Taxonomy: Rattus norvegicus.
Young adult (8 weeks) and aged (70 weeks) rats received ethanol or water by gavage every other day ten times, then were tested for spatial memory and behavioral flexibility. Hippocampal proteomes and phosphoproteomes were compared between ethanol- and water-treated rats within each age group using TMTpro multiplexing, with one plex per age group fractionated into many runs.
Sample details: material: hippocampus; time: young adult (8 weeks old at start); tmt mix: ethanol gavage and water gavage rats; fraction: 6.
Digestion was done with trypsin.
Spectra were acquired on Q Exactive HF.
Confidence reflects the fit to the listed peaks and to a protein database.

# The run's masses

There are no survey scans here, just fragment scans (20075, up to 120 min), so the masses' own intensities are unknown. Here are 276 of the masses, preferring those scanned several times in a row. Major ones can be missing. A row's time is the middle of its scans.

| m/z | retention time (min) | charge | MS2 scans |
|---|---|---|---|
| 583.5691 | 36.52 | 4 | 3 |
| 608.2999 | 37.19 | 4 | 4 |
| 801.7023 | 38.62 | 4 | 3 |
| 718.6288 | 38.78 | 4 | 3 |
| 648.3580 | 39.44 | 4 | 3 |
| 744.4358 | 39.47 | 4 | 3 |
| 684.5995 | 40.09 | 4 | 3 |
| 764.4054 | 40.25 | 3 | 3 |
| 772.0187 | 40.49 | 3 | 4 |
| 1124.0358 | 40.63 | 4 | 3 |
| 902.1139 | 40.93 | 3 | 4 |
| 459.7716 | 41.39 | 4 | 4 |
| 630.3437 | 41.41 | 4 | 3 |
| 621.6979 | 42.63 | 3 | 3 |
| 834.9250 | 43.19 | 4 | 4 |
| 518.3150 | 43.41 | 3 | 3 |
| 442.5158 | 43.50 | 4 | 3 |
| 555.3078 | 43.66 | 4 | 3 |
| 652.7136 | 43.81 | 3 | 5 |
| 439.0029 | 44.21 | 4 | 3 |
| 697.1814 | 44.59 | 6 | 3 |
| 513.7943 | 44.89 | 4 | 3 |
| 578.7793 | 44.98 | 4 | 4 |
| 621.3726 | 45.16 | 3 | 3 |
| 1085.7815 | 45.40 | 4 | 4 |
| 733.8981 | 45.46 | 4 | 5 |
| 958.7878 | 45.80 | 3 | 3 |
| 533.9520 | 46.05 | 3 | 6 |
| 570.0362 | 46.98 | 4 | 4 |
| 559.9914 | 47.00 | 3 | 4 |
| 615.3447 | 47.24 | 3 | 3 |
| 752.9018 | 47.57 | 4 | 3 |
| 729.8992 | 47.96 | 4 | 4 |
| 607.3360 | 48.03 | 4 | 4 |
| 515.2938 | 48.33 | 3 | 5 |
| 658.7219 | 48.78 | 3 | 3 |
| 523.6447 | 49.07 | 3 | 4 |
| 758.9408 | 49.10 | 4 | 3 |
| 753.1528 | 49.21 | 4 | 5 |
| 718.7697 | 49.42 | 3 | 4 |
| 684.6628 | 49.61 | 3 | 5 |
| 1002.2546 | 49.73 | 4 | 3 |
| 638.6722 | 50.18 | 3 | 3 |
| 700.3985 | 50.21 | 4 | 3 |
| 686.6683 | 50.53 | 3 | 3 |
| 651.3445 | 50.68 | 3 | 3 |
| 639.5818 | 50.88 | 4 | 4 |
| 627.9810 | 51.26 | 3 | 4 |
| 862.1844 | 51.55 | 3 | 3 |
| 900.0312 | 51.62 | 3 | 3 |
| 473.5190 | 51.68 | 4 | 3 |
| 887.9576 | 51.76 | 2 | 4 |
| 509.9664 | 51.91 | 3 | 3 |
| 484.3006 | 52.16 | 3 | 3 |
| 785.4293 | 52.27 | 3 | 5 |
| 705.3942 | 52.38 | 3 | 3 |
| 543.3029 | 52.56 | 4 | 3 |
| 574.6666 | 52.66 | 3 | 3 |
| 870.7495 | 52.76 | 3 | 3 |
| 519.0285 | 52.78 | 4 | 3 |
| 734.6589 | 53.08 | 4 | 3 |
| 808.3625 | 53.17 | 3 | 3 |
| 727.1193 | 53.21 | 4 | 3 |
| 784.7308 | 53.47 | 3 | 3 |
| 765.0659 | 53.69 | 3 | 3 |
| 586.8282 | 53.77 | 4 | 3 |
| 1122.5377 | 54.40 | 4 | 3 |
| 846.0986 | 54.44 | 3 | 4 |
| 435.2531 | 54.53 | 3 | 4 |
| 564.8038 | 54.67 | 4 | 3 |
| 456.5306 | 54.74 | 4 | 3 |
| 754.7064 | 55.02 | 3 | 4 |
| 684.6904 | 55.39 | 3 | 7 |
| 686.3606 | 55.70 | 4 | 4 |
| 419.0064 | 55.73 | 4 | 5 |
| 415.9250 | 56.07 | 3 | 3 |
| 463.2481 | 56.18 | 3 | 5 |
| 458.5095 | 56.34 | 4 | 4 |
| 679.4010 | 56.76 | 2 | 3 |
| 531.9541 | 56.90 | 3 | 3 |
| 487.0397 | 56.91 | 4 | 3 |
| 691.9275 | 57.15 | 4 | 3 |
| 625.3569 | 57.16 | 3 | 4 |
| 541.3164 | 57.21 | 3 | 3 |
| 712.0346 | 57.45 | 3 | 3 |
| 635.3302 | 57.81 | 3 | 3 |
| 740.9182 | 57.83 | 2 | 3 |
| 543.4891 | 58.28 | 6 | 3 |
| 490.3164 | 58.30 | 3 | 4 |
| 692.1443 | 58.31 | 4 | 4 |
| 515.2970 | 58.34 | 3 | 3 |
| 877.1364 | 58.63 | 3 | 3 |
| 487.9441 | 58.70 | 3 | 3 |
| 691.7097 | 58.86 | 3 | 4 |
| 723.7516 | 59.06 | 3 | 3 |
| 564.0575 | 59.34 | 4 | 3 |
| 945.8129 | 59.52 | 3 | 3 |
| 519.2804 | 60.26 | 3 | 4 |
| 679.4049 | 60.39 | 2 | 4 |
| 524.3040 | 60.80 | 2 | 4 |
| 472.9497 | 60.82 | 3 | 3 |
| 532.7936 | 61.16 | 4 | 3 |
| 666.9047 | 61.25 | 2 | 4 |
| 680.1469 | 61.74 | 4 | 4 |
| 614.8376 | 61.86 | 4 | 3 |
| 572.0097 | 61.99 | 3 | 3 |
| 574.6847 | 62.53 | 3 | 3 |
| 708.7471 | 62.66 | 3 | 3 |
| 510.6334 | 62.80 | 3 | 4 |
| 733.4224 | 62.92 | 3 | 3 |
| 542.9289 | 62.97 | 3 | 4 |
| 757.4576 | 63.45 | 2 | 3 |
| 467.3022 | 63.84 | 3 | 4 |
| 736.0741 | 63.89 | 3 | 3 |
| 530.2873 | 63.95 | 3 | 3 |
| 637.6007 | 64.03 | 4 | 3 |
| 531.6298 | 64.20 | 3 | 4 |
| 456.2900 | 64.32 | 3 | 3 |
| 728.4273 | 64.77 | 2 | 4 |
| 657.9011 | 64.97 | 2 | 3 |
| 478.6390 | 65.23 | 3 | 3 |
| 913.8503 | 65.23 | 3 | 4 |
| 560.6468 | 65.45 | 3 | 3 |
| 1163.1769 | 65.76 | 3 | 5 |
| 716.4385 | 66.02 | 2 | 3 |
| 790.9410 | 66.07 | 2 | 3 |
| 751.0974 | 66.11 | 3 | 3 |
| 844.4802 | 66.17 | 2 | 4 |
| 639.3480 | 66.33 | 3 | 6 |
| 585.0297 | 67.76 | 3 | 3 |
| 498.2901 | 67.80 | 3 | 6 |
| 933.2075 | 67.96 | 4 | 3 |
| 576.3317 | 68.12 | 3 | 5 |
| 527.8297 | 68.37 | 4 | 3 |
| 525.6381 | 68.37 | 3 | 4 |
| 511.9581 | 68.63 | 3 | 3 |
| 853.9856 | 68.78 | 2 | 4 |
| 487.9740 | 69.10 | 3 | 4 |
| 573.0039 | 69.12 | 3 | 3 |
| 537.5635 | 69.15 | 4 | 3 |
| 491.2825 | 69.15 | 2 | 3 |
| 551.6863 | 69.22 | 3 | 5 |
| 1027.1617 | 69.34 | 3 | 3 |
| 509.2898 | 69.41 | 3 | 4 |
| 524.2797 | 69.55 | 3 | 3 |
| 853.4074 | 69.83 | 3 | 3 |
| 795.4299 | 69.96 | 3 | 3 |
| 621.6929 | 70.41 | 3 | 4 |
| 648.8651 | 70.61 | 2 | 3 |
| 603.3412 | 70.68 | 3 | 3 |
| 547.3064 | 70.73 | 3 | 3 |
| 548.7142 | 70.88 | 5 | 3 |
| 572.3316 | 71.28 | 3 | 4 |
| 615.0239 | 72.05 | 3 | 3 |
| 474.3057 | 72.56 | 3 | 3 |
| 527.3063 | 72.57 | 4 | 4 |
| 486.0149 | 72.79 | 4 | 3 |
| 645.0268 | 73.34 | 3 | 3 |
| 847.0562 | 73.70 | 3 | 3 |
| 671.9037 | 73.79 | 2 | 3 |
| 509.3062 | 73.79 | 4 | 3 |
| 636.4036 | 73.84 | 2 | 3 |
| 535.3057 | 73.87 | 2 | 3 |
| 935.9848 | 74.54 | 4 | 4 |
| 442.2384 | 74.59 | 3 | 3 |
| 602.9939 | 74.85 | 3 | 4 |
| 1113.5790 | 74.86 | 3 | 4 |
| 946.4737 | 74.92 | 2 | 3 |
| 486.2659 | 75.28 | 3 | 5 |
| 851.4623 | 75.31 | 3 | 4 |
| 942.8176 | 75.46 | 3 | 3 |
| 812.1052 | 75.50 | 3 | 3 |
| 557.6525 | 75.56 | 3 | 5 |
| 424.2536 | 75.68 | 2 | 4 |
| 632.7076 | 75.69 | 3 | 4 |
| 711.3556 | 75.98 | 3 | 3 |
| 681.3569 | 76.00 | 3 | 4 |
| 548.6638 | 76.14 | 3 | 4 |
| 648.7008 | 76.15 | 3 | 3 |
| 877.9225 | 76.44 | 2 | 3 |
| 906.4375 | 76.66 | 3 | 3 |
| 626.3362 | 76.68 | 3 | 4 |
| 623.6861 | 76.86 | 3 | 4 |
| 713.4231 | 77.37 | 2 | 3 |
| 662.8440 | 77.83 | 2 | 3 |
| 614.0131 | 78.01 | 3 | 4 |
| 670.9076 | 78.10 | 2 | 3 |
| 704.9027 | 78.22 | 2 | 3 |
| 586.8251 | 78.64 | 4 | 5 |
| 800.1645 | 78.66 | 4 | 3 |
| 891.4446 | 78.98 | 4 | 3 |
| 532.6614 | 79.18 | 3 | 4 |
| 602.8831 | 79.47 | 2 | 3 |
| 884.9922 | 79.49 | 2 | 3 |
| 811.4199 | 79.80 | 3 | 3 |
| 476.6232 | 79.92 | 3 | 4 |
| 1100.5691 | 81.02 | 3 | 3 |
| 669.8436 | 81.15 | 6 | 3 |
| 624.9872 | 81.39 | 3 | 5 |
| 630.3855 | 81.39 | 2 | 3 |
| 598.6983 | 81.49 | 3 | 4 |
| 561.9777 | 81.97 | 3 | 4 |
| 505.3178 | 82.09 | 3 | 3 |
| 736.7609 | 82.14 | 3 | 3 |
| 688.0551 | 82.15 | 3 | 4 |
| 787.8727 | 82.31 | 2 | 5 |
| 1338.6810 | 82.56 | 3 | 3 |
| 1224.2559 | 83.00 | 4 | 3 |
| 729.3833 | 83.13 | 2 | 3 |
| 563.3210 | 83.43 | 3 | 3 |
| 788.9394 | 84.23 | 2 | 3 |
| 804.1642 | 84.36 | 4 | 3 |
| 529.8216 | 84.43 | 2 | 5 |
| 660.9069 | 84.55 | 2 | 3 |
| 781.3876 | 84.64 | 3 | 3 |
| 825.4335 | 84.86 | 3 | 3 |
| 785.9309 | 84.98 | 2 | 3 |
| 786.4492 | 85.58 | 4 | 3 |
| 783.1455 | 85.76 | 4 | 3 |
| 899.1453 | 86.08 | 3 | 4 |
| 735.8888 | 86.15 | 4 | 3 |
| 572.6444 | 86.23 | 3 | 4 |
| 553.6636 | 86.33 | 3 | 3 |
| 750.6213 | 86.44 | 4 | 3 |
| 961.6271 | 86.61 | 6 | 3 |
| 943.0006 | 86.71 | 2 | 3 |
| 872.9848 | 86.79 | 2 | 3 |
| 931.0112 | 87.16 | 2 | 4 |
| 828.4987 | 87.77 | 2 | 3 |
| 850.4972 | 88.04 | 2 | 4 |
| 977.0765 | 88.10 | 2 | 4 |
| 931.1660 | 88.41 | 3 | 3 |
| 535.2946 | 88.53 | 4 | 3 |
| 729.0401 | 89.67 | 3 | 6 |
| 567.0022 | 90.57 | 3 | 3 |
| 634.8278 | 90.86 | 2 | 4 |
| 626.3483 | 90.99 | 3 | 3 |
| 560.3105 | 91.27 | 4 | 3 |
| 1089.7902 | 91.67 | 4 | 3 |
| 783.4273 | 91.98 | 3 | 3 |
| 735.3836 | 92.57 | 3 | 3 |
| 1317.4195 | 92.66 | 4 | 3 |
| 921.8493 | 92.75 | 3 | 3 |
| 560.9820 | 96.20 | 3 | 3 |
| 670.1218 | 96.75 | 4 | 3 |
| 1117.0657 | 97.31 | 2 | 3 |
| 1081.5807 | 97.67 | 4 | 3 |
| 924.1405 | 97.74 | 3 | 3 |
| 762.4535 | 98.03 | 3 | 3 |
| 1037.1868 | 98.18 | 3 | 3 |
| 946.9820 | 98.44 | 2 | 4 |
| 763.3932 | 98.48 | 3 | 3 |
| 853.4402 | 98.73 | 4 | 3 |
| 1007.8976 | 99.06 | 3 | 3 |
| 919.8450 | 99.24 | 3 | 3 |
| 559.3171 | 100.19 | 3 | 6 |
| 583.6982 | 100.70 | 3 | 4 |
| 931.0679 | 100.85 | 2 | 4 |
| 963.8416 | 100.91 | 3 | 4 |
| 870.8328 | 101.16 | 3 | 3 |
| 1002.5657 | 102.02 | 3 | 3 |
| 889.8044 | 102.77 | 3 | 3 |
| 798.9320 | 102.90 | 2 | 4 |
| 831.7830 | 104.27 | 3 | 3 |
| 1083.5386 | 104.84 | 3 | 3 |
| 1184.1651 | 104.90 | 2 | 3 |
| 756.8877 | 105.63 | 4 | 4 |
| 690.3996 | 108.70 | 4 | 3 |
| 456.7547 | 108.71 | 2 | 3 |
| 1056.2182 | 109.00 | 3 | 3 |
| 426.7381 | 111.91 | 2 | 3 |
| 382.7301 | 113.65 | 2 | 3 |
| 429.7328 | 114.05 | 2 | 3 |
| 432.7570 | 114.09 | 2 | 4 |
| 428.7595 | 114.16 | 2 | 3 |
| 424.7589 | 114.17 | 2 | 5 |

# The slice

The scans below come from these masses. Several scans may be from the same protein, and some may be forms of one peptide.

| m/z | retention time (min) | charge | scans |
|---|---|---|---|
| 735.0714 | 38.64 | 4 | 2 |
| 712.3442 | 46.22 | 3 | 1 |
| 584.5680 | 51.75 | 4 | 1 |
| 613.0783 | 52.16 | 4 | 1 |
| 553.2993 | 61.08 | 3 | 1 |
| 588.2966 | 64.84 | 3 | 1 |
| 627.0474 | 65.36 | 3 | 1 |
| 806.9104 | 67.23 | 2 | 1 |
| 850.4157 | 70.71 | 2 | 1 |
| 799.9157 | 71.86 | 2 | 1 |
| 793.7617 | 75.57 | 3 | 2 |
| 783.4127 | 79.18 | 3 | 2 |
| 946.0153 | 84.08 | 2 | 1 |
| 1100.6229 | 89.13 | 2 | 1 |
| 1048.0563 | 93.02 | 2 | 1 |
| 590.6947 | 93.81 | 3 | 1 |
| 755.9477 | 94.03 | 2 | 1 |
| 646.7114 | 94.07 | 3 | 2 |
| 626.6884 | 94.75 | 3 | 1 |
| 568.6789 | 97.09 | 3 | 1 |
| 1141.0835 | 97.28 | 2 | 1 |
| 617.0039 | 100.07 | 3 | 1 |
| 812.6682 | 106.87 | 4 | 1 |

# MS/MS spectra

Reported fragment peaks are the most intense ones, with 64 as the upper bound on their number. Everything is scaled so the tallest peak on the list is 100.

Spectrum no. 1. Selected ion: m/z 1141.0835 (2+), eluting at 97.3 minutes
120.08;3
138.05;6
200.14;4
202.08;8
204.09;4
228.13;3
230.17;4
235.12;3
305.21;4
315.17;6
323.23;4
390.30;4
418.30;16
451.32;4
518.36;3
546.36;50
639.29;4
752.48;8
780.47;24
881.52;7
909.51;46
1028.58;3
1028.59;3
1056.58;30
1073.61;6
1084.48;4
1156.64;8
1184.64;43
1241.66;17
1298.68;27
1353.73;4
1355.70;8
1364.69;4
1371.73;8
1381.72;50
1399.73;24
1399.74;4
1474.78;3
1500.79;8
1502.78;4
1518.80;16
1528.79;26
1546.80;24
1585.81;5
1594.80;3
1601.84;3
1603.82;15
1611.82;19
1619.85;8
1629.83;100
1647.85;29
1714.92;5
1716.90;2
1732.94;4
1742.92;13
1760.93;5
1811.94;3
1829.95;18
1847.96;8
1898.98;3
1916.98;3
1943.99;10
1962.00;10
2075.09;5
Labelled peaks: Imm-F = 120.08 | int. NL-CO = 200.14 | int. SN = 202.08 | int. NL = 228.13 | int. PH = 235.12 | whole tag = 305.21 | int. ISN = 315.17 | a1 = 390.30 | b1 = 418.30 | a2 = 518.36 | b2 = 546.36 | int. PHEFQ = 639.29 | a4 = 752.48 | b4 = 780.47 | a5 = 881.52 | b5 = 909.51 | a6 = 1028.58 | b6 = 1056.58 | a7 = 1156.64 | b7 = 1184.64 | b8 = 1241.66 | b9 = 1298.68 | a10 = 1371.73 | b10-H2O = 1381.72 | b10 = 1399.73 | a11 = 1518.80 | b11-H2O = 1528.79 | b11 = 1546.80 | a12 = 1619.85 | b12-H2O = 1629.83 | b12 = 1647.85 | a13 = 1732.94 | b13-H2O = 1742.92 | b13 = 1760.93 | b14-H2O = 1829.95 | b14 = 1847.96 | b15-H2O = 1943.99 | b15 = 1962.00 | b16 = 2075.09
Leading candidate: (tmtpro)-LQPHEFQGGTFTISNLGM - 99%

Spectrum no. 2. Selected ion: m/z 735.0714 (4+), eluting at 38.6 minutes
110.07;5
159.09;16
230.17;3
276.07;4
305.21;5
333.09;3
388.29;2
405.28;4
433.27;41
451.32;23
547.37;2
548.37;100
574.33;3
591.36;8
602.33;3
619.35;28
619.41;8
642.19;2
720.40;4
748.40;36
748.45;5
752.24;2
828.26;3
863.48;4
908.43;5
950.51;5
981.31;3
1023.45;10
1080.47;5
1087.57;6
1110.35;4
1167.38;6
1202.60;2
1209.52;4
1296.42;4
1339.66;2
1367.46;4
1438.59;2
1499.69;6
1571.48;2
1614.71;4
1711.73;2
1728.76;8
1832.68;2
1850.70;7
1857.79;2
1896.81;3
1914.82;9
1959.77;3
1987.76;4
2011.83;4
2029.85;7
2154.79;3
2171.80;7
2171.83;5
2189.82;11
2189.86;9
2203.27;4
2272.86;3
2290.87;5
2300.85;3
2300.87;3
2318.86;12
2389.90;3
Labelled peaks: Imm-H = 110.07 | Imm-W = 159.09 | int. C(cam)D = 276.07 | whole tag = 305.21 | int. C(cam)DG = 333.09 | a1 = 405.28 | b1 = 433.27 | y1 = 451.32 | y2 = 548.37 | a2 = 591.36 | b2-NH3 = 602.33 | b2 = 619.35 | y3 = 619.41 | a3 = 720.40 | b3 = 748.40 | y4 = 748.45 | y5 = 863.48 | b4 = 908.43 | y6 = 950.51 | b5 = 1023.45 | b6 = 1080.47 | y7 = 1087.57 | y8 = 1202.60 | b7 = 1209.52 | y9 = 1339.66 | b9 = 1438.59 | y10 = 1499.69 | y11 = 1614.71 | y12-NH3 = 1711.73 | y12 = 1728.76 | b12-H2O = 1832.68 | b12 = 1850.70 | y13 = 1857.79 | y14-H2O = 1896.81 | y14 = 1914.82 | a13 = 1959.77 | b13 = 1987.76 | y15-H2O = 2011.83 | y15 = 2029.85 | b15-H2O = 2171.80 | b15 = 2189.82 | a16 = 2290.87 | b16-H2O = 2300.85 | b16 = 2318.86 | b17 = 2389.90
Leading candidate: (tmtpro)-QWEC(cam)DGENDC(cam)HDHSDEAPK(tmtpro) - 99%

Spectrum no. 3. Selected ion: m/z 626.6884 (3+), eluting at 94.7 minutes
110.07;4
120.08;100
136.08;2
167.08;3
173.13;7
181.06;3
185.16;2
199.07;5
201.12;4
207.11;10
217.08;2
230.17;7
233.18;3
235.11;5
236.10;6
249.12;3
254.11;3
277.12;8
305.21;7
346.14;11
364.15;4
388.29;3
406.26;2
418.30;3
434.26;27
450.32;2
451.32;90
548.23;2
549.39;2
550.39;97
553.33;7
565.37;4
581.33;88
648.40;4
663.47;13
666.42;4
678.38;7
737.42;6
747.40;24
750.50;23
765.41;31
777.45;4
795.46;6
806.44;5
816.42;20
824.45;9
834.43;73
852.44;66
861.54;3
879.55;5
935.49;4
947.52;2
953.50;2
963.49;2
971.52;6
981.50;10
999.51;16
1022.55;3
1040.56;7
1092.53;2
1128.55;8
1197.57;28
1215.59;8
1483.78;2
Labelled peaks: Imm-F = 120.08 | int. SL-CO = 173.13 | int. ES-H2O = 199.07 | int. SL = 201.12 | int. SF-CO = 207.11 | int. ES = 217.08 | int. SF = 235.11 | int. FE-CO = 249.12 | int. FE = 277.12 | whole tag = 305.21 | int. SFE-H2O = 346.14 | int. SFE = 364.15 | a1 = 406.26 | b1 = 434.26 | y1 = 451.32 | int. PSSFE = 548.23 | y2 = 550.39 | a2 = 553.33 | b2 = 581.33 | y3 = 663.47 | b3 = 678.38 | a4 = 737.42 | b4-H2O = 747.40 | y4 = 750.50 | b4 = 765.41 | a5 = 824.45 | b5-H2O = 834.43 | b5 = 852.44 | y5-H2O = 861.54 | y5 = 879.55 | a6 = 971.52 | b6-H2O = 981.50 | b6 = 999.51 | b7 = 1128.55 | b8-H2O = 1197.57 | b8 = 1215.59
Leading candidate: (tmtpro)-EFPSSFESLVK(tmtpro) - 99%

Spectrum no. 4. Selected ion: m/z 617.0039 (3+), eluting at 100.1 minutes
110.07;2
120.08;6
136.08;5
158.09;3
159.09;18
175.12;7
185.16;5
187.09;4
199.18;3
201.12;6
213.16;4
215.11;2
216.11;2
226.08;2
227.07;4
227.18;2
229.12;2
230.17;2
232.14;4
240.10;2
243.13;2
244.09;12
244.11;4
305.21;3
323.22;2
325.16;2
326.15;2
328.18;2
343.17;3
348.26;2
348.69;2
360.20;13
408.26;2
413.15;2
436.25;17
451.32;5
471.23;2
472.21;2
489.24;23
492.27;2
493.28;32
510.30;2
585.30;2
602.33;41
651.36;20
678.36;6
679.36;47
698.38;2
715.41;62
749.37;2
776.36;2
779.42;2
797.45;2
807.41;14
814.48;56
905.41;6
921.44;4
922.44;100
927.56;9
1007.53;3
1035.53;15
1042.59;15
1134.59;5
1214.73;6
Labelled peaks: y1-NH3 = 158.09 | Imm-W = 159.09 | y1 = 175.12 | int. IV-CO = 185.16 | int. LL-CO = 199.18 | int. DI-CO = 201.12 | int. IV = 213.16 | y2-NH3 = 215.11 | int. GW-CO = 216.11 | int. LL = 227.18 | int. DI = 229.12 | y2 = 232.14 | int. LE = 243.13 | int. QD = 244.09 | int. GW = 244.11 | whole tag = 305.21 | int. DIV = 328.18 | y3-NH3 = 343.17 | y3 = 360.20 | a1 = 408.26 | b1 = 436.25 | y4-H2O = 471.23 | y4-NH3 = 472.21 | y4 = 489.24 | b2 = 493.28 | y5-NH3 = 585.30 | y5 = 602.33 | a3 = 651.36 | b3 = 679.36 | y6-NH3 = 698.38 | y6 = 715.41 | a4 = 779.42 | y7-NH3 = 797.45 | b4 = 807.41 | y7 = 814.48 | b5-NH3 = 905.41 | b5 = 922.44 | y8 = 927.56 | a6 = 1007.53 | b6 = 1035.53 | y9 = 1042.59 | b7 = 1134.59
Leading candidate: (tmtpro)-MGWQDIVLLEQGR - 99%

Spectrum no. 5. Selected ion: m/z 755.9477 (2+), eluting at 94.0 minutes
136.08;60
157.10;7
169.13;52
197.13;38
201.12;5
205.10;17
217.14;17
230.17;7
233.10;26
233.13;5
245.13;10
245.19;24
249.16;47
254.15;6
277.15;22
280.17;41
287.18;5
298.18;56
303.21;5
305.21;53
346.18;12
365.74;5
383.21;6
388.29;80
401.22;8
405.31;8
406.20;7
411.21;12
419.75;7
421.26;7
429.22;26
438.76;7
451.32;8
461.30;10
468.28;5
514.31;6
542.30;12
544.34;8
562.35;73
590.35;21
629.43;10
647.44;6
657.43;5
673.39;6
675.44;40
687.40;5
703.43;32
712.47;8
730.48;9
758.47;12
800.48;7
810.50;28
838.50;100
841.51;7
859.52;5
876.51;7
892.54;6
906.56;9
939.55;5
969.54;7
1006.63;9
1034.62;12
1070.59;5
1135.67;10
Labelled peaks: Imm-Y = 136.08 | y2 = 245.19 | a2 = 249.16 | b2 = 277.15 | int. PVT-H2O = 280.17 | int. PVT = 298.18 | whole tag = 305.21 | int. TML = 346.18 | b3 = 406.20 | int. PVTM = 429.22 | b5²⁺ = 468.28 | int. PVTML = 542.30 | y7-H2O²⁺ = 544.34 | int. K(tmtpro)PV = 629.43 | int. LEK(tmtpro)-H2O = 657.43 | y6 = 673.39 | int. LEK(tmtpro) = 675.44 | int. K(tmtpro)PVT = 730.48 | int. EK(tmtpro)PV = 758.47 | a4 = 810.50 | b4 = 838.50 | a6 = 1006.63 | b6 = 1034.62 | b7 = 1135.67
Leading candidate: YLEK(tmtpro)PVTMLL - 99%

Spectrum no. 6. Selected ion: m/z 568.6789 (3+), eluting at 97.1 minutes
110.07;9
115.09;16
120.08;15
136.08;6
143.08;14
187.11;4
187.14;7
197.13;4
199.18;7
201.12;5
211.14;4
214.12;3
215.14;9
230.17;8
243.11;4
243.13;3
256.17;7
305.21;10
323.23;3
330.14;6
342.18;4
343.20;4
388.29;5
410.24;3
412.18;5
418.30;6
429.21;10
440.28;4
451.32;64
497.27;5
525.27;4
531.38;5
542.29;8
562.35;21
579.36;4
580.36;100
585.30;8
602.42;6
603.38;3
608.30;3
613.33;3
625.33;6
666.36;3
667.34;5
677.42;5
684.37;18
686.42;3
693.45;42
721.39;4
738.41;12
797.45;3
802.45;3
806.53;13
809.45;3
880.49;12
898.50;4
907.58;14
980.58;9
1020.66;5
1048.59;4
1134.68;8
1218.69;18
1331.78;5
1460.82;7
Labelled peaks: a2 = 115.09 | b2 = 143.08 | int. LT-CO = 187.14 | int. LT-H2O = 197.13 | int. LS = 201.12 | int. NV = 214.12 | int. LT = 215.14 | int. GAN = 243.11 | int. IE = 243.13 | b3 = 256.17 | whole tag = 305.21 | int. SGAN = 330.14 | int. GANV = 342.18 | b4 = 343.20 | y1 = 451.32 | y2-H2O = 562.35 | y2 = 580.36 | b7 = 585.30 | b8-H2O = 666.36 | b8-NH3 = 667.34 | b8 = 684.37 | y3 = 693.45 | b9 = 797.45 | y4 = 806.53 | b10-H2O = 880.49 | b10 = 898.50 | y5 = 907.58 | y6 = 1020.66
Leading candidate: AALSGANVLTLIEK(tmtpro) - 99%

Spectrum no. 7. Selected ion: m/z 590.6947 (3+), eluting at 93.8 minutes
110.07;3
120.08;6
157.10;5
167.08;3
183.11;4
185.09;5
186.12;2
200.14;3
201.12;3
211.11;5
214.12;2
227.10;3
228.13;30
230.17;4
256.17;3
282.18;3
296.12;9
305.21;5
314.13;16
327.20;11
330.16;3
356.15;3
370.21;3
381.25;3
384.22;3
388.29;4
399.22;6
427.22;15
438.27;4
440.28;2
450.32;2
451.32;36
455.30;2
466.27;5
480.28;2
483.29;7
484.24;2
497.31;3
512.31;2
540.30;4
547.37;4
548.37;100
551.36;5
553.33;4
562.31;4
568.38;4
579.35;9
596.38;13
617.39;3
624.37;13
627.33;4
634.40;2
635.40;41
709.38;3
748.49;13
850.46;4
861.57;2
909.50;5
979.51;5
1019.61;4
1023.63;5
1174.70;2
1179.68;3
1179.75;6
Labelled peaks: int. VG = 157.10 | int. PS-H2O = 167.08 | int. IS-H2O = 183.11 | int. PS = 185.09 | int. NV-CO = 186.12 | a2 = 200.14 | int. IS = 201.12 | b2-NH3 = 211.11 | int. NV = 214.12 | b2 = 228.13 | int. VVG = 256.17 | int. PSE-H2O = 296.12 | whole tag = 305.21 | int. PSE = 314.13 | b3 = 327.20 | int. SEI = 330.16 | int. NVVG = 370.21 | int. IPSE = 427.22 | y1 = 451.32 | a5 = 455.30 | b5-NH3 = 466.27 | b5 = 483.29 | int. PSEII = 540.30 | y2 = 548.37 | a6 = 568.38 | b6-NH3 = 579.35 | b6 = 596.38 | y3-H2O = 617.39 | int. PSEIIS = 627.33 | y3 = 635.40 | y4 = 748.49 | y5 = 861.57 | b9 = 909.50 | y8 = 1174.70
Leading candidate: LNVVGIPSEIISPK(tmtpro) - 98%

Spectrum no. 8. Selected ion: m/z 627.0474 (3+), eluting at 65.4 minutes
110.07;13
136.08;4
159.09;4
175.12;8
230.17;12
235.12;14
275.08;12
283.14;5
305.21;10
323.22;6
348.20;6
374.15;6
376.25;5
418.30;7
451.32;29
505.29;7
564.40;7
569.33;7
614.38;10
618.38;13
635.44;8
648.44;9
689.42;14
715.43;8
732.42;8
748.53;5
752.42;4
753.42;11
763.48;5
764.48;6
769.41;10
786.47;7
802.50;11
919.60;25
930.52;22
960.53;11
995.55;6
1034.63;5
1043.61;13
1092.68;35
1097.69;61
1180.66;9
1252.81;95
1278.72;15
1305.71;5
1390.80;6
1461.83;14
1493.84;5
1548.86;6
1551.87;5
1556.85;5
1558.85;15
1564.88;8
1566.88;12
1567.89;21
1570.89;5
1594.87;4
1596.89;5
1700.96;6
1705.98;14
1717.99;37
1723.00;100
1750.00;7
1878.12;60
Labelled peaks: y1 = 175.12 | whole tag = 305.21 | b1 = 418.30 | b3 = 618.38 | b4 = 732.42 | y5 = 919.60 | b6 = 960.53 | y6 = 1034.63 | y9 = 1390.80 | y10 = 1461.83
Leading candidate: (tmtpro)-LAENIDAQLK(tmtpro)R - 90%

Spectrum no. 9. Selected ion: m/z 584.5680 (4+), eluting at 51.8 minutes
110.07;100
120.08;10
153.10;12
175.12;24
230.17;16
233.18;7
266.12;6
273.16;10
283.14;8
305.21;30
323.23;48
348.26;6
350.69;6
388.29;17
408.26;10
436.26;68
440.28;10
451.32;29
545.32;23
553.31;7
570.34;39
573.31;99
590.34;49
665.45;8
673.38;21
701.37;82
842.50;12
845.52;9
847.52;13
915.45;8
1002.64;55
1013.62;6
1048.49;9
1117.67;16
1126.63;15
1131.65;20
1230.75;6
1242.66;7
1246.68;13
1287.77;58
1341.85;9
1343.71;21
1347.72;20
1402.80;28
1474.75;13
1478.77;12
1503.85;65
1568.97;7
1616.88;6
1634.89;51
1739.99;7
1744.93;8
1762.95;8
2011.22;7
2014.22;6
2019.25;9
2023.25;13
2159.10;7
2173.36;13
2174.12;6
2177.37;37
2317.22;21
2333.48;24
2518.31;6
Labelled peaks: Imm-H = 110.07 | y1 = 175.12 | int. HQ = 266.12 | int. PGQ = 283.14 | whole tag = 305.21 | a1 = 408.26 | b1 = 436.26 | a2 = 545.32 | y5-NH3 = 553.31 | y5 = 570.34 | b2 = 573.31 | a3 = 673.38 | b3 = 701.37 | b5-H2O = 915.45 | y6 = 1002.64 | b6 = 1048.49 | y7 = 1117.67 | y8 = 1230.75 | y9 = 1287.77 | y10 = 1402.80 | y11 = 1503.85 | y12-H2O = 1616.88 | y12 = 1634.89 | y13-H2O = 1744.93 | y13 = 1762.95
Leading candidate: (tmtpro)-MHQMTDGLDK(tmtpro)PGQIR - 99%

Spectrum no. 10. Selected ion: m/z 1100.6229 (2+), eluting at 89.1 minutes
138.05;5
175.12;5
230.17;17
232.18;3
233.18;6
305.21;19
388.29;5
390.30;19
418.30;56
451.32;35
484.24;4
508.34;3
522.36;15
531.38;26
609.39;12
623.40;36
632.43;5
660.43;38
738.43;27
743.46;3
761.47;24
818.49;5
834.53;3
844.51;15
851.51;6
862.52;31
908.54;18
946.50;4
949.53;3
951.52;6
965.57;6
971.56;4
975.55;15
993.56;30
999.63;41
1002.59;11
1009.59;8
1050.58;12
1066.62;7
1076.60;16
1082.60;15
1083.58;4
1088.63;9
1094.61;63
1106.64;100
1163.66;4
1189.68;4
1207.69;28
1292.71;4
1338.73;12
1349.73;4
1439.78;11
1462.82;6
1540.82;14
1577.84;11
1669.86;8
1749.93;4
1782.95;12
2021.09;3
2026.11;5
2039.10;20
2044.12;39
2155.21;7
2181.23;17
Labelled peaks: whole tag = 305.21 | a1 = 390.30 | b1 = 418.30 | y1 = 451.32 | int. PTGID = 484.24 | y2 = 522.36 | b2 = 531.38 | y3 = 623.40 | a3 = 632.43 | b3 = 660.43 | y4 = 738.43 | b4-H2O = 743.46 | b4 = 761.47 | a5 = 834.53 | b5-H2O = 844.51 | y5 = 851.51 | b5 = 862.52 | y6 = 908.54 | a6 = 965.57 | b6-H2O = 975.55 | b6 = 993.56 | y7 = 1009.59 | a7 = 1066.62 | b7-H2O = 1076.60 | y8-H2O = 1088.63 | b7 = 1094.61 | y8 = 1106.64 | y9-H2O = 1189.68 | y9 = 1207.69 | b9 = 1292.71 | y10 = 1338.73 | b10 = 1349.73 | y11 = 1439.78 | b11 = 1462.82 | y12 = 1540.82 | b12 = 1577.84 | y13 = 1669.86 | b14 = 1749.93 | y14 = 1782.95
Leading candidate: (tmtpro)-ILETTMTPTGIDTAK(tmtpro) - 99%

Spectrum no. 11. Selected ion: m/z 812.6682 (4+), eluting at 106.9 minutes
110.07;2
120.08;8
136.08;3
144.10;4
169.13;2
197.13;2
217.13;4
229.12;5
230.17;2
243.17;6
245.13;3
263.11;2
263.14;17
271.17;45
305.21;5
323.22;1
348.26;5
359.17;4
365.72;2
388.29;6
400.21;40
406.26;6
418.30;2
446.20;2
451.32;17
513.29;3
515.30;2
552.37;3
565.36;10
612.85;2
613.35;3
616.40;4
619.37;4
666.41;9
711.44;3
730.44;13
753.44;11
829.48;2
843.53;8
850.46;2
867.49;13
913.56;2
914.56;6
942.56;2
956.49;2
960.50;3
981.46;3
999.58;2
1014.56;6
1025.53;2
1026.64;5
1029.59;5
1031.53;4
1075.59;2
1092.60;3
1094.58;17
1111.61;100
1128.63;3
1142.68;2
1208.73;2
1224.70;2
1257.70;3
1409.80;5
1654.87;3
Labelled peaks: Imm-F = 120.08 | y2-H2O = 245.13 | y2 = 263.14 | whole tag = 305.21 | b1 = 406.26 | b3 = 616.40 | b4 = 730.44 | b5 = 843.53 | b6 = 914.56 | b7 = 1029.59 | b8 = 1142.68 | b9 = 1257.70
Leading candidate: (tmtpro)-TPLNLADLDMFSSVDC(cam)SGEK(tmtpro)PVPF - 90%

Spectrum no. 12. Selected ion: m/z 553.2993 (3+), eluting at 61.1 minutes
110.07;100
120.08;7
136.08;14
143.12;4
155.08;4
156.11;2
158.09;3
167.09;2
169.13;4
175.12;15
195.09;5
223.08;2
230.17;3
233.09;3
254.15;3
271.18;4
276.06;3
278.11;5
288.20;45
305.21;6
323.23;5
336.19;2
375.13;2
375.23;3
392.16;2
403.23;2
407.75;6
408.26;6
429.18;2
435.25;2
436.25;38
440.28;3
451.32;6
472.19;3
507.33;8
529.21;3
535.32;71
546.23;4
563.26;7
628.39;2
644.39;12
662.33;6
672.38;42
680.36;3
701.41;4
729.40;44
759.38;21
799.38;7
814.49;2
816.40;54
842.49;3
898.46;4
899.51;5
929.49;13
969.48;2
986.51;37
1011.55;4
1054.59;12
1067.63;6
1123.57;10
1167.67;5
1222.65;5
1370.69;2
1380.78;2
Labelled peaks: Imm-H = 110.07 | int. GP = 155.08 | y1-NH3 = 158.09 | int. HG-CO = 167.09 | y1 = 175.12 | int. HG = 195.09 | int. GPV = 254.15 | y2-NH3 = 271.18 | int. C(cam)D = 276.06 | y2 = 288.20 | whole tag = 305.21 | int. VC(cam)D = 375.13 | y3 = 403.23 | a1 = 408.26 | b1 = 436.25 | int. PVC(cam)D = 472.19 | a2 = 507.33 | b2 = 535.32 | y4-NH3 = 546.23 | y4 = 563.26 | a3 = 644.39 | y5 = 662.33 | b3 = 672.38 | a4 = 701.41 | b4 = 729.40 | y6 = 759.38 | y7-NH3 = 799.38 | a5 = 814.49 | y7 = 816.40 | b5 = 842.49 | b6 = 899.51 | y8 = 929.49 | y9-NH3 = 969.48 | y9 = 986.51 | y10 = 1123.57 | y11 = 1222.65 | b10 = 1370.69
Leading candidate: (tmtpro)-MVHGIGPVC(cam)DLR - 99%

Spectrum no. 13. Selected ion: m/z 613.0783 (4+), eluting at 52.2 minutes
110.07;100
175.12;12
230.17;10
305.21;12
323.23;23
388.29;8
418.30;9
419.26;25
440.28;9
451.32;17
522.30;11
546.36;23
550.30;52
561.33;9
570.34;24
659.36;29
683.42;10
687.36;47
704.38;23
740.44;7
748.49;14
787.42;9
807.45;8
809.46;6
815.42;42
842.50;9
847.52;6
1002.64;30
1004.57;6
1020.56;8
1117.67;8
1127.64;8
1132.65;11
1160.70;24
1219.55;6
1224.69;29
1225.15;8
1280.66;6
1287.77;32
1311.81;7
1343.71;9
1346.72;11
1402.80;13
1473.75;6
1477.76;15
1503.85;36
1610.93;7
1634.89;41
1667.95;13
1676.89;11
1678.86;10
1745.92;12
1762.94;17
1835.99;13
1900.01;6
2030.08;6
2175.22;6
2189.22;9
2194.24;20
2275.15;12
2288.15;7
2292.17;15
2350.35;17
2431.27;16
Compared with scan 9, this peptide measures about 114.04 Da heavier. Shared peaks include scan 9's y5, y6, y7, y9, y10, y11, y12 and y13. Shifted by that mass: that scan's b1 to 550.30 (b2 here), b2 to 687.36 (b3 here), b3 to 815.42 (b4 here).
Labelled peaks: Imm-H = 110.07 | y1 = 175.12 | whole tag = 305.21 | b1 = 419.26 | a2 = 522.30 | b2 = 550.30 | y5 = 570.34 | a3 = 659.36 | b3 = 687.36 | a4 = 787.42 | b4 = 815.42 | y6 = 1002.64 | y7 = 1117.67 | b8 = 1219.55 | prec²⁺ = 1225.15 | y9 = 1287.77 | y10 = 1402.80 | y11 = 1503.85 | y12 = 1634.89 | y13-NH3 = 1745.92 | y13 = 1762.94 | y14 = 1900.01
Leading candidate: (tmtpro)-NMHQMTDGLDK(tmtpro)PGQIR - 99%

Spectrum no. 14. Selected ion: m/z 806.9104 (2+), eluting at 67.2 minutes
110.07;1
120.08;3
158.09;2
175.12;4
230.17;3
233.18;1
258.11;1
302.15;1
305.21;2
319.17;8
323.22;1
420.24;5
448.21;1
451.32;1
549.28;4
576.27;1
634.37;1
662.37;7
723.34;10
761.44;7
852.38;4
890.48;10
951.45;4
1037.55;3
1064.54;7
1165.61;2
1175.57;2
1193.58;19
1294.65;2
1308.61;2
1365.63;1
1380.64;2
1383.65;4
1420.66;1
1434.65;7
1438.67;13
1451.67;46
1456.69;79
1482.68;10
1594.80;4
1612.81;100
Labelled peaks: Imm-F = 120.08 | y1-NH3 = 158.09 | y1 = 175.12 | y3-NH3 = 302.15 | whole tag = 305.21 | y3 = 319.17 | b1 = 420.24 | y4 = 448.21 | b2 = 549.28 | y5 = 576.27 | a3 = 634.37 | b3 = 662.37 | y6 = 723.34 | b4 = 761.44 | y7 = 852.38 | b5 = 890.48 | y8 = 951.45 | b6 = 1037.55 | y9 = 1064.54 | b7 = 1165.61 | y10-H2O = 1175.57 | y10 = 1193.58 | b8 = 1294.65 | prec = 1612.81
Leading candidate: (tmtpro)-DELVEFQEGSR - 99%

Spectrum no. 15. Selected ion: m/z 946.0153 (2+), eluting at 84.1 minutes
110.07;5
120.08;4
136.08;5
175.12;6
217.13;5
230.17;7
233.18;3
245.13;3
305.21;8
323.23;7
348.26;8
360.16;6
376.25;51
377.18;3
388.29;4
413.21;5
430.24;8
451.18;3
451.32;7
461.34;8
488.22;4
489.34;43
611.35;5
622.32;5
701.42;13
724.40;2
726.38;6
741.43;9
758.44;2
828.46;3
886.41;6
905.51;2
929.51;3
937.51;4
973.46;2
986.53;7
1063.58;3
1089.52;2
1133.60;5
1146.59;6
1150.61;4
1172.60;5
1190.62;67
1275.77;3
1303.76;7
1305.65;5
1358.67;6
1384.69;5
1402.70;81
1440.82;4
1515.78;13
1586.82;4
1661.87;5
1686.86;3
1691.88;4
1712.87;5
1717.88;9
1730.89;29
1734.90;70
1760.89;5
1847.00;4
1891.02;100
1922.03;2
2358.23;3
Labelled peaks: Imm-F = 120.08 | y1 = 175.12 | whole tag = 305.21 | a1 = 348.26 | b1 = 376.25 | y4-NH3 = 413.21 | y4 = 430.24 | a2 = 461.34 | b2 = 489.34 | b4 = 701.42 | y7-NH3 = 724.40 | y7 = 741.43 | b5 = 758.44 | y8 = 828.46 | b6 = 905.51 | y9 = 929.51 | prec-NH3²⁺ = 937.51 | y10 = 986.53 | b8 = 1063.58 | y11 = 1133.60 | b9 = 1150.61 | y12-H2O = 1172.60 | y12 = 1190.62 | y13 = 1305.65 | y14-H2O = 1384.69 | y14 = 1402.70 | y15 = 1515.78 | prec = 1891.02
Leading candidate: (tmtpro)-AIPN(deam)GFGTSPLTPSAR - 99%

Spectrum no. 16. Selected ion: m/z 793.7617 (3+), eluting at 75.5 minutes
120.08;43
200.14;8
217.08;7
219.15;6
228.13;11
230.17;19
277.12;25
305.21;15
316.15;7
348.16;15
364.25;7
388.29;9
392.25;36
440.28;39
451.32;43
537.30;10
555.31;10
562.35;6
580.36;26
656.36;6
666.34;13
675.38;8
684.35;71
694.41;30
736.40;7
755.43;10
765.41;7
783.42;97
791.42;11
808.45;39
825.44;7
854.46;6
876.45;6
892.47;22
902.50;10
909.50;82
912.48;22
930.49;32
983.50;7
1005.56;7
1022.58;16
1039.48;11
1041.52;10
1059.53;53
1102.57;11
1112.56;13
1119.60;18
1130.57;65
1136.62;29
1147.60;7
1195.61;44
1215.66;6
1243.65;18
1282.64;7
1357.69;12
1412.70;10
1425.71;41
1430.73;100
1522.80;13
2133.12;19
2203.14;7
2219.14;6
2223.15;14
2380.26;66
Labelled peaks: Imm-F = 120.08 | int. IN-CO = 200.14 | int. SE = 217.08 | int. IN = 228.13 | int. FE = 277.12 | whole tag = 305.21 | int. SEV = 316.15 | int. FEA = 348.16 | a1 = 440.28 | y1 = 451.32 | b2-H2O = 537.30 | b2 = 555.31 | y2-H2O = 562.35 | y2 = 580.36 | a3 = 656.36 | b3-H2O = 666.34 | b3 = 684.35 | y3 = 694.41 | b4-H2O = 765.41 | b4 = 783.42 | y4-NH3 = 791.42 | y4 = 808.45 | y5-NH3 = 892.47 | a5 = 902.50 | y5 = 909.50 | b5-H2O = 912.48 | b5 = 930.49 | y6-NH3 = 1005.56 | y6 = 1022.58 | b6-H2O = 1041.52 | b6 = 1059.53 | a7 = 1102.57 | b7-H2O = 1112.56 | y7-NH3 = 1119.60 | b7 = 1130.57 | y7 = 1136.62 | a8 = 1215.66 | b8 = 1243.65 | b9 = 1357.69
Leading candidate: (tmtpro)-YSEVFEAINITNNEK(tmtpro) - 98%

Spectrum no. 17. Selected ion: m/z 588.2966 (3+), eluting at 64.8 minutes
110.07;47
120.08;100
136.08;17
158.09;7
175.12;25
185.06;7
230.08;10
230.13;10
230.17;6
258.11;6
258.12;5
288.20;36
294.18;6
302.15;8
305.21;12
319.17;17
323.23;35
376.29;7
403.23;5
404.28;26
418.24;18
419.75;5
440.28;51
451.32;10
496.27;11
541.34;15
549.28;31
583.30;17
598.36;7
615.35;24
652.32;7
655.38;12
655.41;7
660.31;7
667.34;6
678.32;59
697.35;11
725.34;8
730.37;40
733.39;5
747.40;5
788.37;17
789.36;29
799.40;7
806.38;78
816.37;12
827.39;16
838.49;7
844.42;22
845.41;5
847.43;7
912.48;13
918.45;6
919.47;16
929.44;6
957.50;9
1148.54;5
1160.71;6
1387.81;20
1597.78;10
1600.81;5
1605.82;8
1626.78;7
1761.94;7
Labelled peaks: Imm-F = 120.08 | Imm-Y = 136.08 | y1-NH3 = 158.09 | y1 = 175.12 | int. DN = 230.08 | int. QE = 258.11 | y3-NH3 = 302.15 | whole tag = 305.21 | y3 = 319.17 | y4 = 418.24 | y5 = 549.28 | b2 = 615.35 | y6-H2O = 660.31 | y6 = 678.32 | b3 = 730.37 | y7-H2O = 788.37 | y7-NH3 = 789.36 | y7 = 806.38 | b4-NH3 = 827.39 | b4 = 844.42 | y8 = 919.47 | b5 = 957.50 | y10 = 1148.54
Leading candidate: (tmtpro)-FYDNIQEMVGSR - 99%

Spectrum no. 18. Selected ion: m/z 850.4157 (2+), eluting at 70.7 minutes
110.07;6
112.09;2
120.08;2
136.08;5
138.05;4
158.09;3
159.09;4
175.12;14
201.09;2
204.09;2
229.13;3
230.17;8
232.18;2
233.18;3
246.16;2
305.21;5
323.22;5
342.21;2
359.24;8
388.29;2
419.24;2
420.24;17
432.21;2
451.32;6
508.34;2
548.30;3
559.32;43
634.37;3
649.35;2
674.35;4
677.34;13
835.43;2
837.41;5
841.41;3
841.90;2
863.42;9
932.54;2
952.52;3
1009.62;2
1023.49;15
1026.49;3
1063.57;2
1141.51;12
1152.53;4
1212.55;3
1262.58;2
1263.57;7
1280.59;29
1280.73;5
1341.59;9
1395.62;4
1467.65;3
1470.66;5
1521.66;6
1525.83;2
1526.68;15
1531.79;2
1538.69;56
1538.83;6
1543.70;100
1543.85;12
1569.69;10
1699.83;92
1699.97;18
Labelled peaks: Imm-R-NH3 = 112.09 | Imm-Y = 136.08 | y1-NH3 = 158.09 | Imm-W = 159.09 | y1 = 175.12 | y2-NH3 = 229.13 | y2 = 246.16 | whole tag = 305.21 | y3-NH3 = 342.21 | y3 = 359.24 | b1 = 420.24 | b2 = 548.30 | y5 = 559.32 | a3 = 649.35 | y6 = 674.35 | b3 = 677.34 | a4 = 835.43 | y7 = 837.41 | prec-H2O²⁺ = 841.41 | prec-NH3²⁺ = 841.90 | b4 = 863.42 | y8 = 1023.49 | b5 = 1026.49 | b6 = 1141.51 | y9 = 1152.53 | b7 = 1212.55 | y10-H2O = 1262.58 | y10-NH3 = 1263.57 | y10 = 1280.59 | b8 = 1341.59 | prec = 1699.83
Leading candidate: (tmtpro)-DQEWYDAEIAR - 99%

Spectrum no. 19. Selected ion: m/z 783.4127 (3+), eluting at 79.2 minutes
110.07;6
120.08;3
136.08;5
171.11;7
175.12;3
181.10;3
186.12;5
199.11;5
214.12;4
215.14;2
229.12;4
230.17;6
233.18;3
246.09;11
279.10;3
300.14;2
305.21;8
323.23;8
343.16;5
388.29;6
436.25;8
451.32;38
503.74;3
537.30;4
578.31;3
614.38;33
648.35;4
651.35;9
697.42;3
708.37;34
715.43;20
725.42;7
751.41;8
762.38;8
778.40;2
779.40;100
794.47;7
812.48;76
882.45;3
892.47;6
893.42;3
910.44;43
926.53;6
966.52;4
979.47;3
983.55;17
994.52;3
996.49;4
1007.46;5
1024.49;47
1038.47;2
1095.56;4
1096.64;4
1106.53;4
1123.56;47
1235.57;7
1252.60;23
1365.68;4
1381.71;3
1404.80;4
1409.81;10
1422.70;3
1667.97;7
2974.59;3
Labelled peaks: Imm-Y = 136.08 | int. IG = 171.11 | int. PT-H2O = 181.10 | int. NV-CO = 186.12 | int. PT = 199.11 | int. NV = 214.12 | int. VE = 229.12 | int. MN = 246.09 | whole tag = 305.21 | int. NVE = 343.16 | b1 = 436.25 | y1 = 451.32 | b2 = 537.30 | y2 = 614.38 | b3 = 651.35 | y3-H2O = 697.42 | b4 = 708.37 | y3 = 715.43 | a5 = 751.41 | b5-NH3 = 762.38 | b5 = 779.40 | y4-H2O = 794.47 | y4 = 812.48 | a6 = 882.45 | b6-NH3 = 893.42 | b6 = 910.44 | y5 = 926.53 | y6-NH3 = 966.52 | y6 = 983.55 | a7 = 996.49 | b7-NH3 = 1007.46 | b7 = 1024.49 | a8 = 1095.56 | b8-NH3 = 1106.53 | b8 = 1123.56 | b9-NH3 = 1235.57 | b9 = 1252.60 | b10 = 1365.68 | b11 = 1422.70
Leading candidate: (tmtpro)-MTNGAMNVEIGNPTYK(tmtpro) - 99%

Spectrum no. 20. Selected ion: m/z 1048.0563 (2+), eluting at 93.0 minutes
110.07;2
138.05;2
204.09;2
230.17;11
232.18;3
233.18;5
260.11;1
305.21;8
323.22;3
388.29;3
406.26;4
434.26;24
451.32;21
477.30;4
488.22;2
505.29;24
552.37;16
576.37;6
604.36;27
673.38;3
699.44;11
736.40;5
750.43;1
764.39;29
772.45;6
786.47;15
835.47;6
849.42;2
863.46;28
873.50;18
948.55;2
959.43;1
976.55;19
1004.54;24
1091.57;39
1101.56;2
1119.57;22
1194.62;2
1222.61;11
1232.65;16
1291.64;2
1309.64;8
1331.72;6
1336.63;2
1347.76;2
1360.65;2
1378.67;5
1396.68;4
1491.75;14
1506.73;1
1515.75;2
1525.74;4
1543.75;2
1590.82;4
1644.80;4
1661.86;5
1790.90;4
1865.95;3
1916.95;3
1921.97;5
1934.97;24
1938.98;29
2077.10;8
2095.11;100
Labelled peaks: int. VC(cam) = 260.11 | whole tag = 305.21 | a1 = 406.26 | b1 = 434.26 | y1 = 451.32 | a2 = 477.30 | int. C(cam)VID = 488.22 | b2 = 505.29 | y2 = 552.37 | a3 = 576.37 | b3 = 604.36 | y3 = 699.44 | a4 = 736.40 | b4 = 764.39 | y4 = 786.47 | a5 = 835.47 | b5 = 863.46 | y5 = 873.50 | a6 = 948.55 | b6 = 976.55 | y6 = 1004.54 | b7 = 1091.57 | y7-H2O = 1101.56 | y7 = 1119.57 | a8 = 1194.62 | b8 = 1222.61 | y8 = 1232.65 | b9-H2O = 1291.64 | b9 = 1309.64 | y9 = 1331.72 | b10-H2O = 1378.67 | b10 = 1396.68 | y10 = 1491.75 | a11 = 1515.75 | b11-H2O = 1525.74 | b11 = 1543.75 | y11 = 1590.82 | b12 = 1644.80 | y12 = 1661.86 | prec = 2095.11
Leading candidate: (tmtpro)-EAVC(cam)VIDMSSFTK(tmtpro) - 99%

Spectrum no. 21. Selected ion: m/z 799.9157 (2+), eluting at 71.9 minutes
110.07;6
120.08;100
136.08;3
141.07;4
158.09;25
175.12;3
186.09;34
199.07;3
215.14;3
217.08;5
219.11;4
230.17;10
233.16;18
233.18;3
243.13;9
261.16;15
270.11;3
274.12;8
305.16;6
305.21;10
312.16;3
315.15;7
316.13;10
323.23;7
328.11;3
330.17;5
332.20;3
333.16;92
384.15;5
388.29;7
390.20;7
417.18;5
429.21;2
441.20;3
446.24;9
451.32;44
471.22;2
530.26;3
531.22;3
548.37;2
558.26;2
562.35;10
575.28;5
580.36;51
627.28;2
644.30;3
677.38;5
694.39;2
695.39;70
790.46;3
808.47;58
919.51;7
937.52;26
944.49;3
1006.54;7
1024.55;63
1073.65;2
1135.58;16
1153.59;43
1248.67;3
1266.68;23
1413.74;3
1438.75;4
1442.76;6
Labelled peaks: Imm-F = 120.08 | a2 = 158.09 | b2 = 186.09 | int. ES-H2O = 199.07 | int. LE-CO = 215.14 | int. ES = 217.08 | int. AF = 219.11 | int. FL-CO = 233.16 | int. LE = 243.13 | int. FL = 261.16 | a3 = 305.16 | whole tag = 305.21 | int. LES-H2O = 312.16 | b3-H2O = 315.15 | b3-NH3 = 316.13 | int. LES = 330.17 | int. AFL = 332.20 | b3 = 333.16 | int. FLE = 390.20 | b4-NH3 = 429.21 | b4 = 446.24 | y1 = 451.32 | b5-NH3 = 558.26 | y2-H2O = 562.35 | b5 = 575.28 | y2 = 580.36 | b6-H2O = 644.30 | y3-H2O = 677.38 | y3 = 695.39 | y4-H2O = 790.46 | y4 = 808.47 | y5-H2O = 919.51 | y5 = 937.52 | y6-H2O = 1006.54 | y6 = 1024.55 | y7-H2O = 1135.58 | y7 = 1153.59 | y8-H2O = 1248.67 | y8 = 1266.68 | y9 = 1413.74
Leading candidate: NAFLESELDEK(tmtpro) - 99%

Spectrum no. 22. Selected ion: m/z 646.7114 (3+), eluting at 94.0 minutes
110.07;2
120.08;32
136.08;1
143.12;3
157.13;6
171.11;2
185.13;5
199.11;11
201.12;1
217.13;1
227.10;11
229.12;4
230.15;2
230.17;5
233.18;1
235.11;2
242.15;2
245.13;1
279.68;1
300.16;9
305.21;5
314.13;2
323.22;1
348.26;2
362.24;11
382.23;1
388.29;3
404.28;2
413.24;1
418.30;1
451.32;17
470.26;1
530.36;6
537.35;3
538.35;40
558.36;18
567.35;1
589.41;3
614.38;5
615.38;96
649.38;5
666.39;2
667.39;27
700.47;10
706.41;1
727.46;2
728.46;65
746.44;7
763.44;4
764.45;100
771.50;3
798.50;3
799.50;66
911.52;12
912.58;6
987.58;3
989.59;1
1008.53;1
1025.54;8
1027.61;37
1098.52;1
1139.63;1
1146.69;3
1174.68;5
Labelled peaks: Imm-F = 120.08 | int. GL-CO = 143.12 | int. LA-CO = 157.13 | int. GL = 171.11 | int. LA = 185.13 | int. PE-CO = 199.11 | int. ID-CO = 201.12 | int. FP-CO = 217.13 | int. PE = 227.10 | int. ID = 229.12 | int. GLA = 242.15 | int. FP = 245.13 | int. AID = 300.16 | whole tag = 305.21 | int. PES = 314.13 | b1 = 362.24 | int. LAID = 413.24 | y1 = 451.32 | a3 = 530.36 | y2 = 538.35 | b3 = 558.36 | b4 = 615.38 | y3-H2O = 649.38 | y3 = 667.39 | a5 = 700.47 | b5 = 728.46 | y4-H2O = 746.44 | y4 = 764.45 | a6 = 771.50 | b6 = 799.50 | y5 = 911.52 | b7 = 912.58 | y6-H2O = 1008.53 | b8 = 1027.61 | y7 = 1139.63 | a9 = 1146.69 | b9 = 1174.68
Leading candidate: (tmtpro)-GPVGLAIDFPESK(tmtpro) - 99%

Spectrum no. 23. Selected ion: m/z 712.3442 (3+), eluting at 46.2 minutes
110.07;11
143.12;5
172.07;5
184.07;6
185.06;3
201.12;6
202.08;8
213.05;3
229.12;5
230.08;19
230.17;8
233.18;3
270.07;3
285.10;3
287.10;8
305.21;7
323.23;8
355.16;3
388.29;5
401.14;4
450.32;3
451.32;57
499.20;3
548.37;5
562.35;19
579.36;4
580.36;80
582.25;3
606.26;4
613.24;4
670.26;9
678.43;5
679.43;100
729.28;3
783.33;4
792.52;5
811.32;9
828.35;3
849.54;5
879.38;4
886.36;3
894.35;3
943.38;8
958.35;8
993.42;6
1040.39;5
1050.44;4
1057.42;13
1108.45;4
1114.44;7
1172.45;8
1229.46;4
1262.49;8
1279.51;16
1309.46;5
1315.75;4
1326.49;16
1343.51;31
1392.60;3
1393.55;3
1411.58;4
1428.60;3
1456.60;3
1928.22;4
Labelled peaks: Imm-H = 110.07 | int. GN = 172.07 | int. VE-CO = 201.12 | a2 = 202.08 | b2-NH3 = 213.05 | int. VE = 229.12 | b2 = 230.08 | b3-NH3 = 270.07 | int. HM(ox) = 285.10 | b3 = 287.10 | whole tag = 305.21 | b4 = 401.14 | y1 = 451.32 | int. HM(ox)VD = 499.20 | y2-H2O = 562.35 | y2 = 580.36 | y3 = 679.43 | y4 = 792.52 | b7 = 811.32 | y5 = 849.54 | b8-CH4SO = 894.35 | b8 = 958.35 | b9-CH4SO = 993.42 | b9-NH3 = 1040.39 | b9 = 1057.42 | b10-CH4SO = 1108.45 | b10 = 1172.45 | b12-CH4SO = 1279.51 | b12-NH3 = 1326.49 | b12 = 1343.51 | b13-CH4SO = 1392.60 | a13 = 1428.60 | b13 = 1456.60
Leading candidate: NDGNC(cam)IHM(ox)VDNGIVEK(tmtpro) - 99%

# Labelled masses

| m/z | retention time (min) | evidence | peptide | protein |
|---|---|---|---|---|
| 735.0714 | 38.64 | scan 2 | (tmtpro)-QWEC(cam)DGENDC(cam)HDHSDEAPK(tmtpro) | Lrp1 |
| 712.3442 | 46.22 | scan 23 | NDGNC(cam)IHM(ox)VDNGIVEK(tmtpro) | Rap1gds1 |
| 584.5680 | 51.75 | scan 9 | (tmtpro)-MHQMTDGLDK(tmtpro)PGQIR | Slc6a1 |
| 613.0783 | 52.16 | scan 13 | (tmtpro)-NMHQMTDGLDK(tmtpro)PGQIR | Slc6a1 |
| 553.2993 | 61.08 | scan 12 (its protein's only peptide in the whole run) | (tmtpro)-MVHGIGPVC(cam)DLR | Sec23ip (rests on one peptide) |
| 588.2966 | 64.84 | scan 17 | (tmtpro)-FYDNIQEMVGSR | Slc6a1 |
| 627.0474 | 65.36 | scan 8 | (tmtpro)-LAENIDAQLK(tmtpro)R | Nup62 |
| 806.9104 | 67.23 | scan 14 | (tmtpro)-DELVEFQEGSR | Ndel1 |
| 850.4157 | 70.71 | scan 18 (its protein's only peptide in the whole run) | (tmtpro)-DQEWYDAEIAR | Ccdc50 (rests on one peptide) |
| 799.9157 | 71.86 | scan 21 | NAFLESELDEK(tmtpro) | Ndel1 (or a close relative) |
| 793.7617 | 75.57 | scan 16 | (tmtpro)-YSEVFEAINITNNEK(tmtpro) | Csnk2a1 |
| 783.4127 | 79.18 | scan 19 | (tmtpro)-MTNGAMNVEIGNPTYK(tmtpro) | Lrp1 |
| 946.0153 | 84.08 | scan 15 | (tmtpro)-AIPN(deam)GFGTSPLTPSAR | Ndel1 |
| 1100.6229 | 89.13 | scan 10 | (tmtpro)-ILETTMTPTGIDTAK(tmtpro) | Synrg |
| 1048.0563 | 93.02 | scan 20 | (tmtpro)-EAVC(cam)VIDMSSFTK(tmtpro) | Pdpr |
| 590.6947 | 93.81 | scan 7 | LNVVGIPSEIISPK(tmtpro) | Pdpr |
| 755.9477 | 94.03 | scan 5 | YLEK(tmtpro)PVTMLL | Dlat |
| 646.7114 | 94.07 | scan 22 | (tmtpro)-GPVGLAIDFPESK(tmtpro) | Lrp1 |
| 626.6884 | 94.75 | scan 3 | (tmtpro)-EFPSSFESLVK(tmtpro) | Mob2 |
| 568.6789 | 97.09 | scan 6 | AALSGANVLTLIEK(tmtpro) | Lrp1 |
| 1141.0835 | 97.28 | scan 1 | (tmtpro)-LQPHEFQGGTFTISNLGM | Dlat |
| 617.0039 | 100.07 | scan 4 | (tmtpro)-MGWQDIVLLEQGR | Pdpr |
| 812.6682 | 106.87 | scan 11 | (tmtpro)-TPLNLADLDMFSSVDC(cam)SGEK(tmtpro)PVPF | Synrg |

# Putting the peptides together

- Scans 1 and 5: 2 peptides of Dihydrolipoyllysine-residue acetyltransferase component of pyruvate dehydrogenase complex, mitochondrial (Dlat, P08461). These scans cover residues 538-555 and 623-632 of its 632 residues.
- Scans 2, 6, 19 and 22: 4 peptides of Prolow-density lipoprotein receptor-related protein 1 (Lrp1, G3V928). These scans cover residues 1744-1756, 2362-2375, 2876-2894 and 4460-4475 of its 4545 residues.
- Scans 4, 7 and 20: 3 peptides of Pyruvate dehydrogenase phosphatase regulatory subunit, mitochondrial (Pdpr, A0A8I5ZQQ3). These scans cover residues 113-125, 196-209 and 568-580 of its 928 residues.
- Scans 9, 13 and 17: 3 peptides of Sodium- and chloride-dependent GABA transporter 1 (Slc6a1, P23978). These scans cover residues 196-211 and 480-491 of its 599 residues.
- Scans 10 and 11: 2 peptides of Synergin gamma (Synrg, Q9JKC9). These scans cover residues 404-418 and 704-727 of its 1329 residues.
- Scans 14, 15 and 21: 3 peptides of Nuclear distribution protein nudE-like 1 (Ndel1, Q78PB6). These scans cover residues 35-45, 150-160 and 234-249 of its 345 residues. 1 of the peptides could also come from a close relative.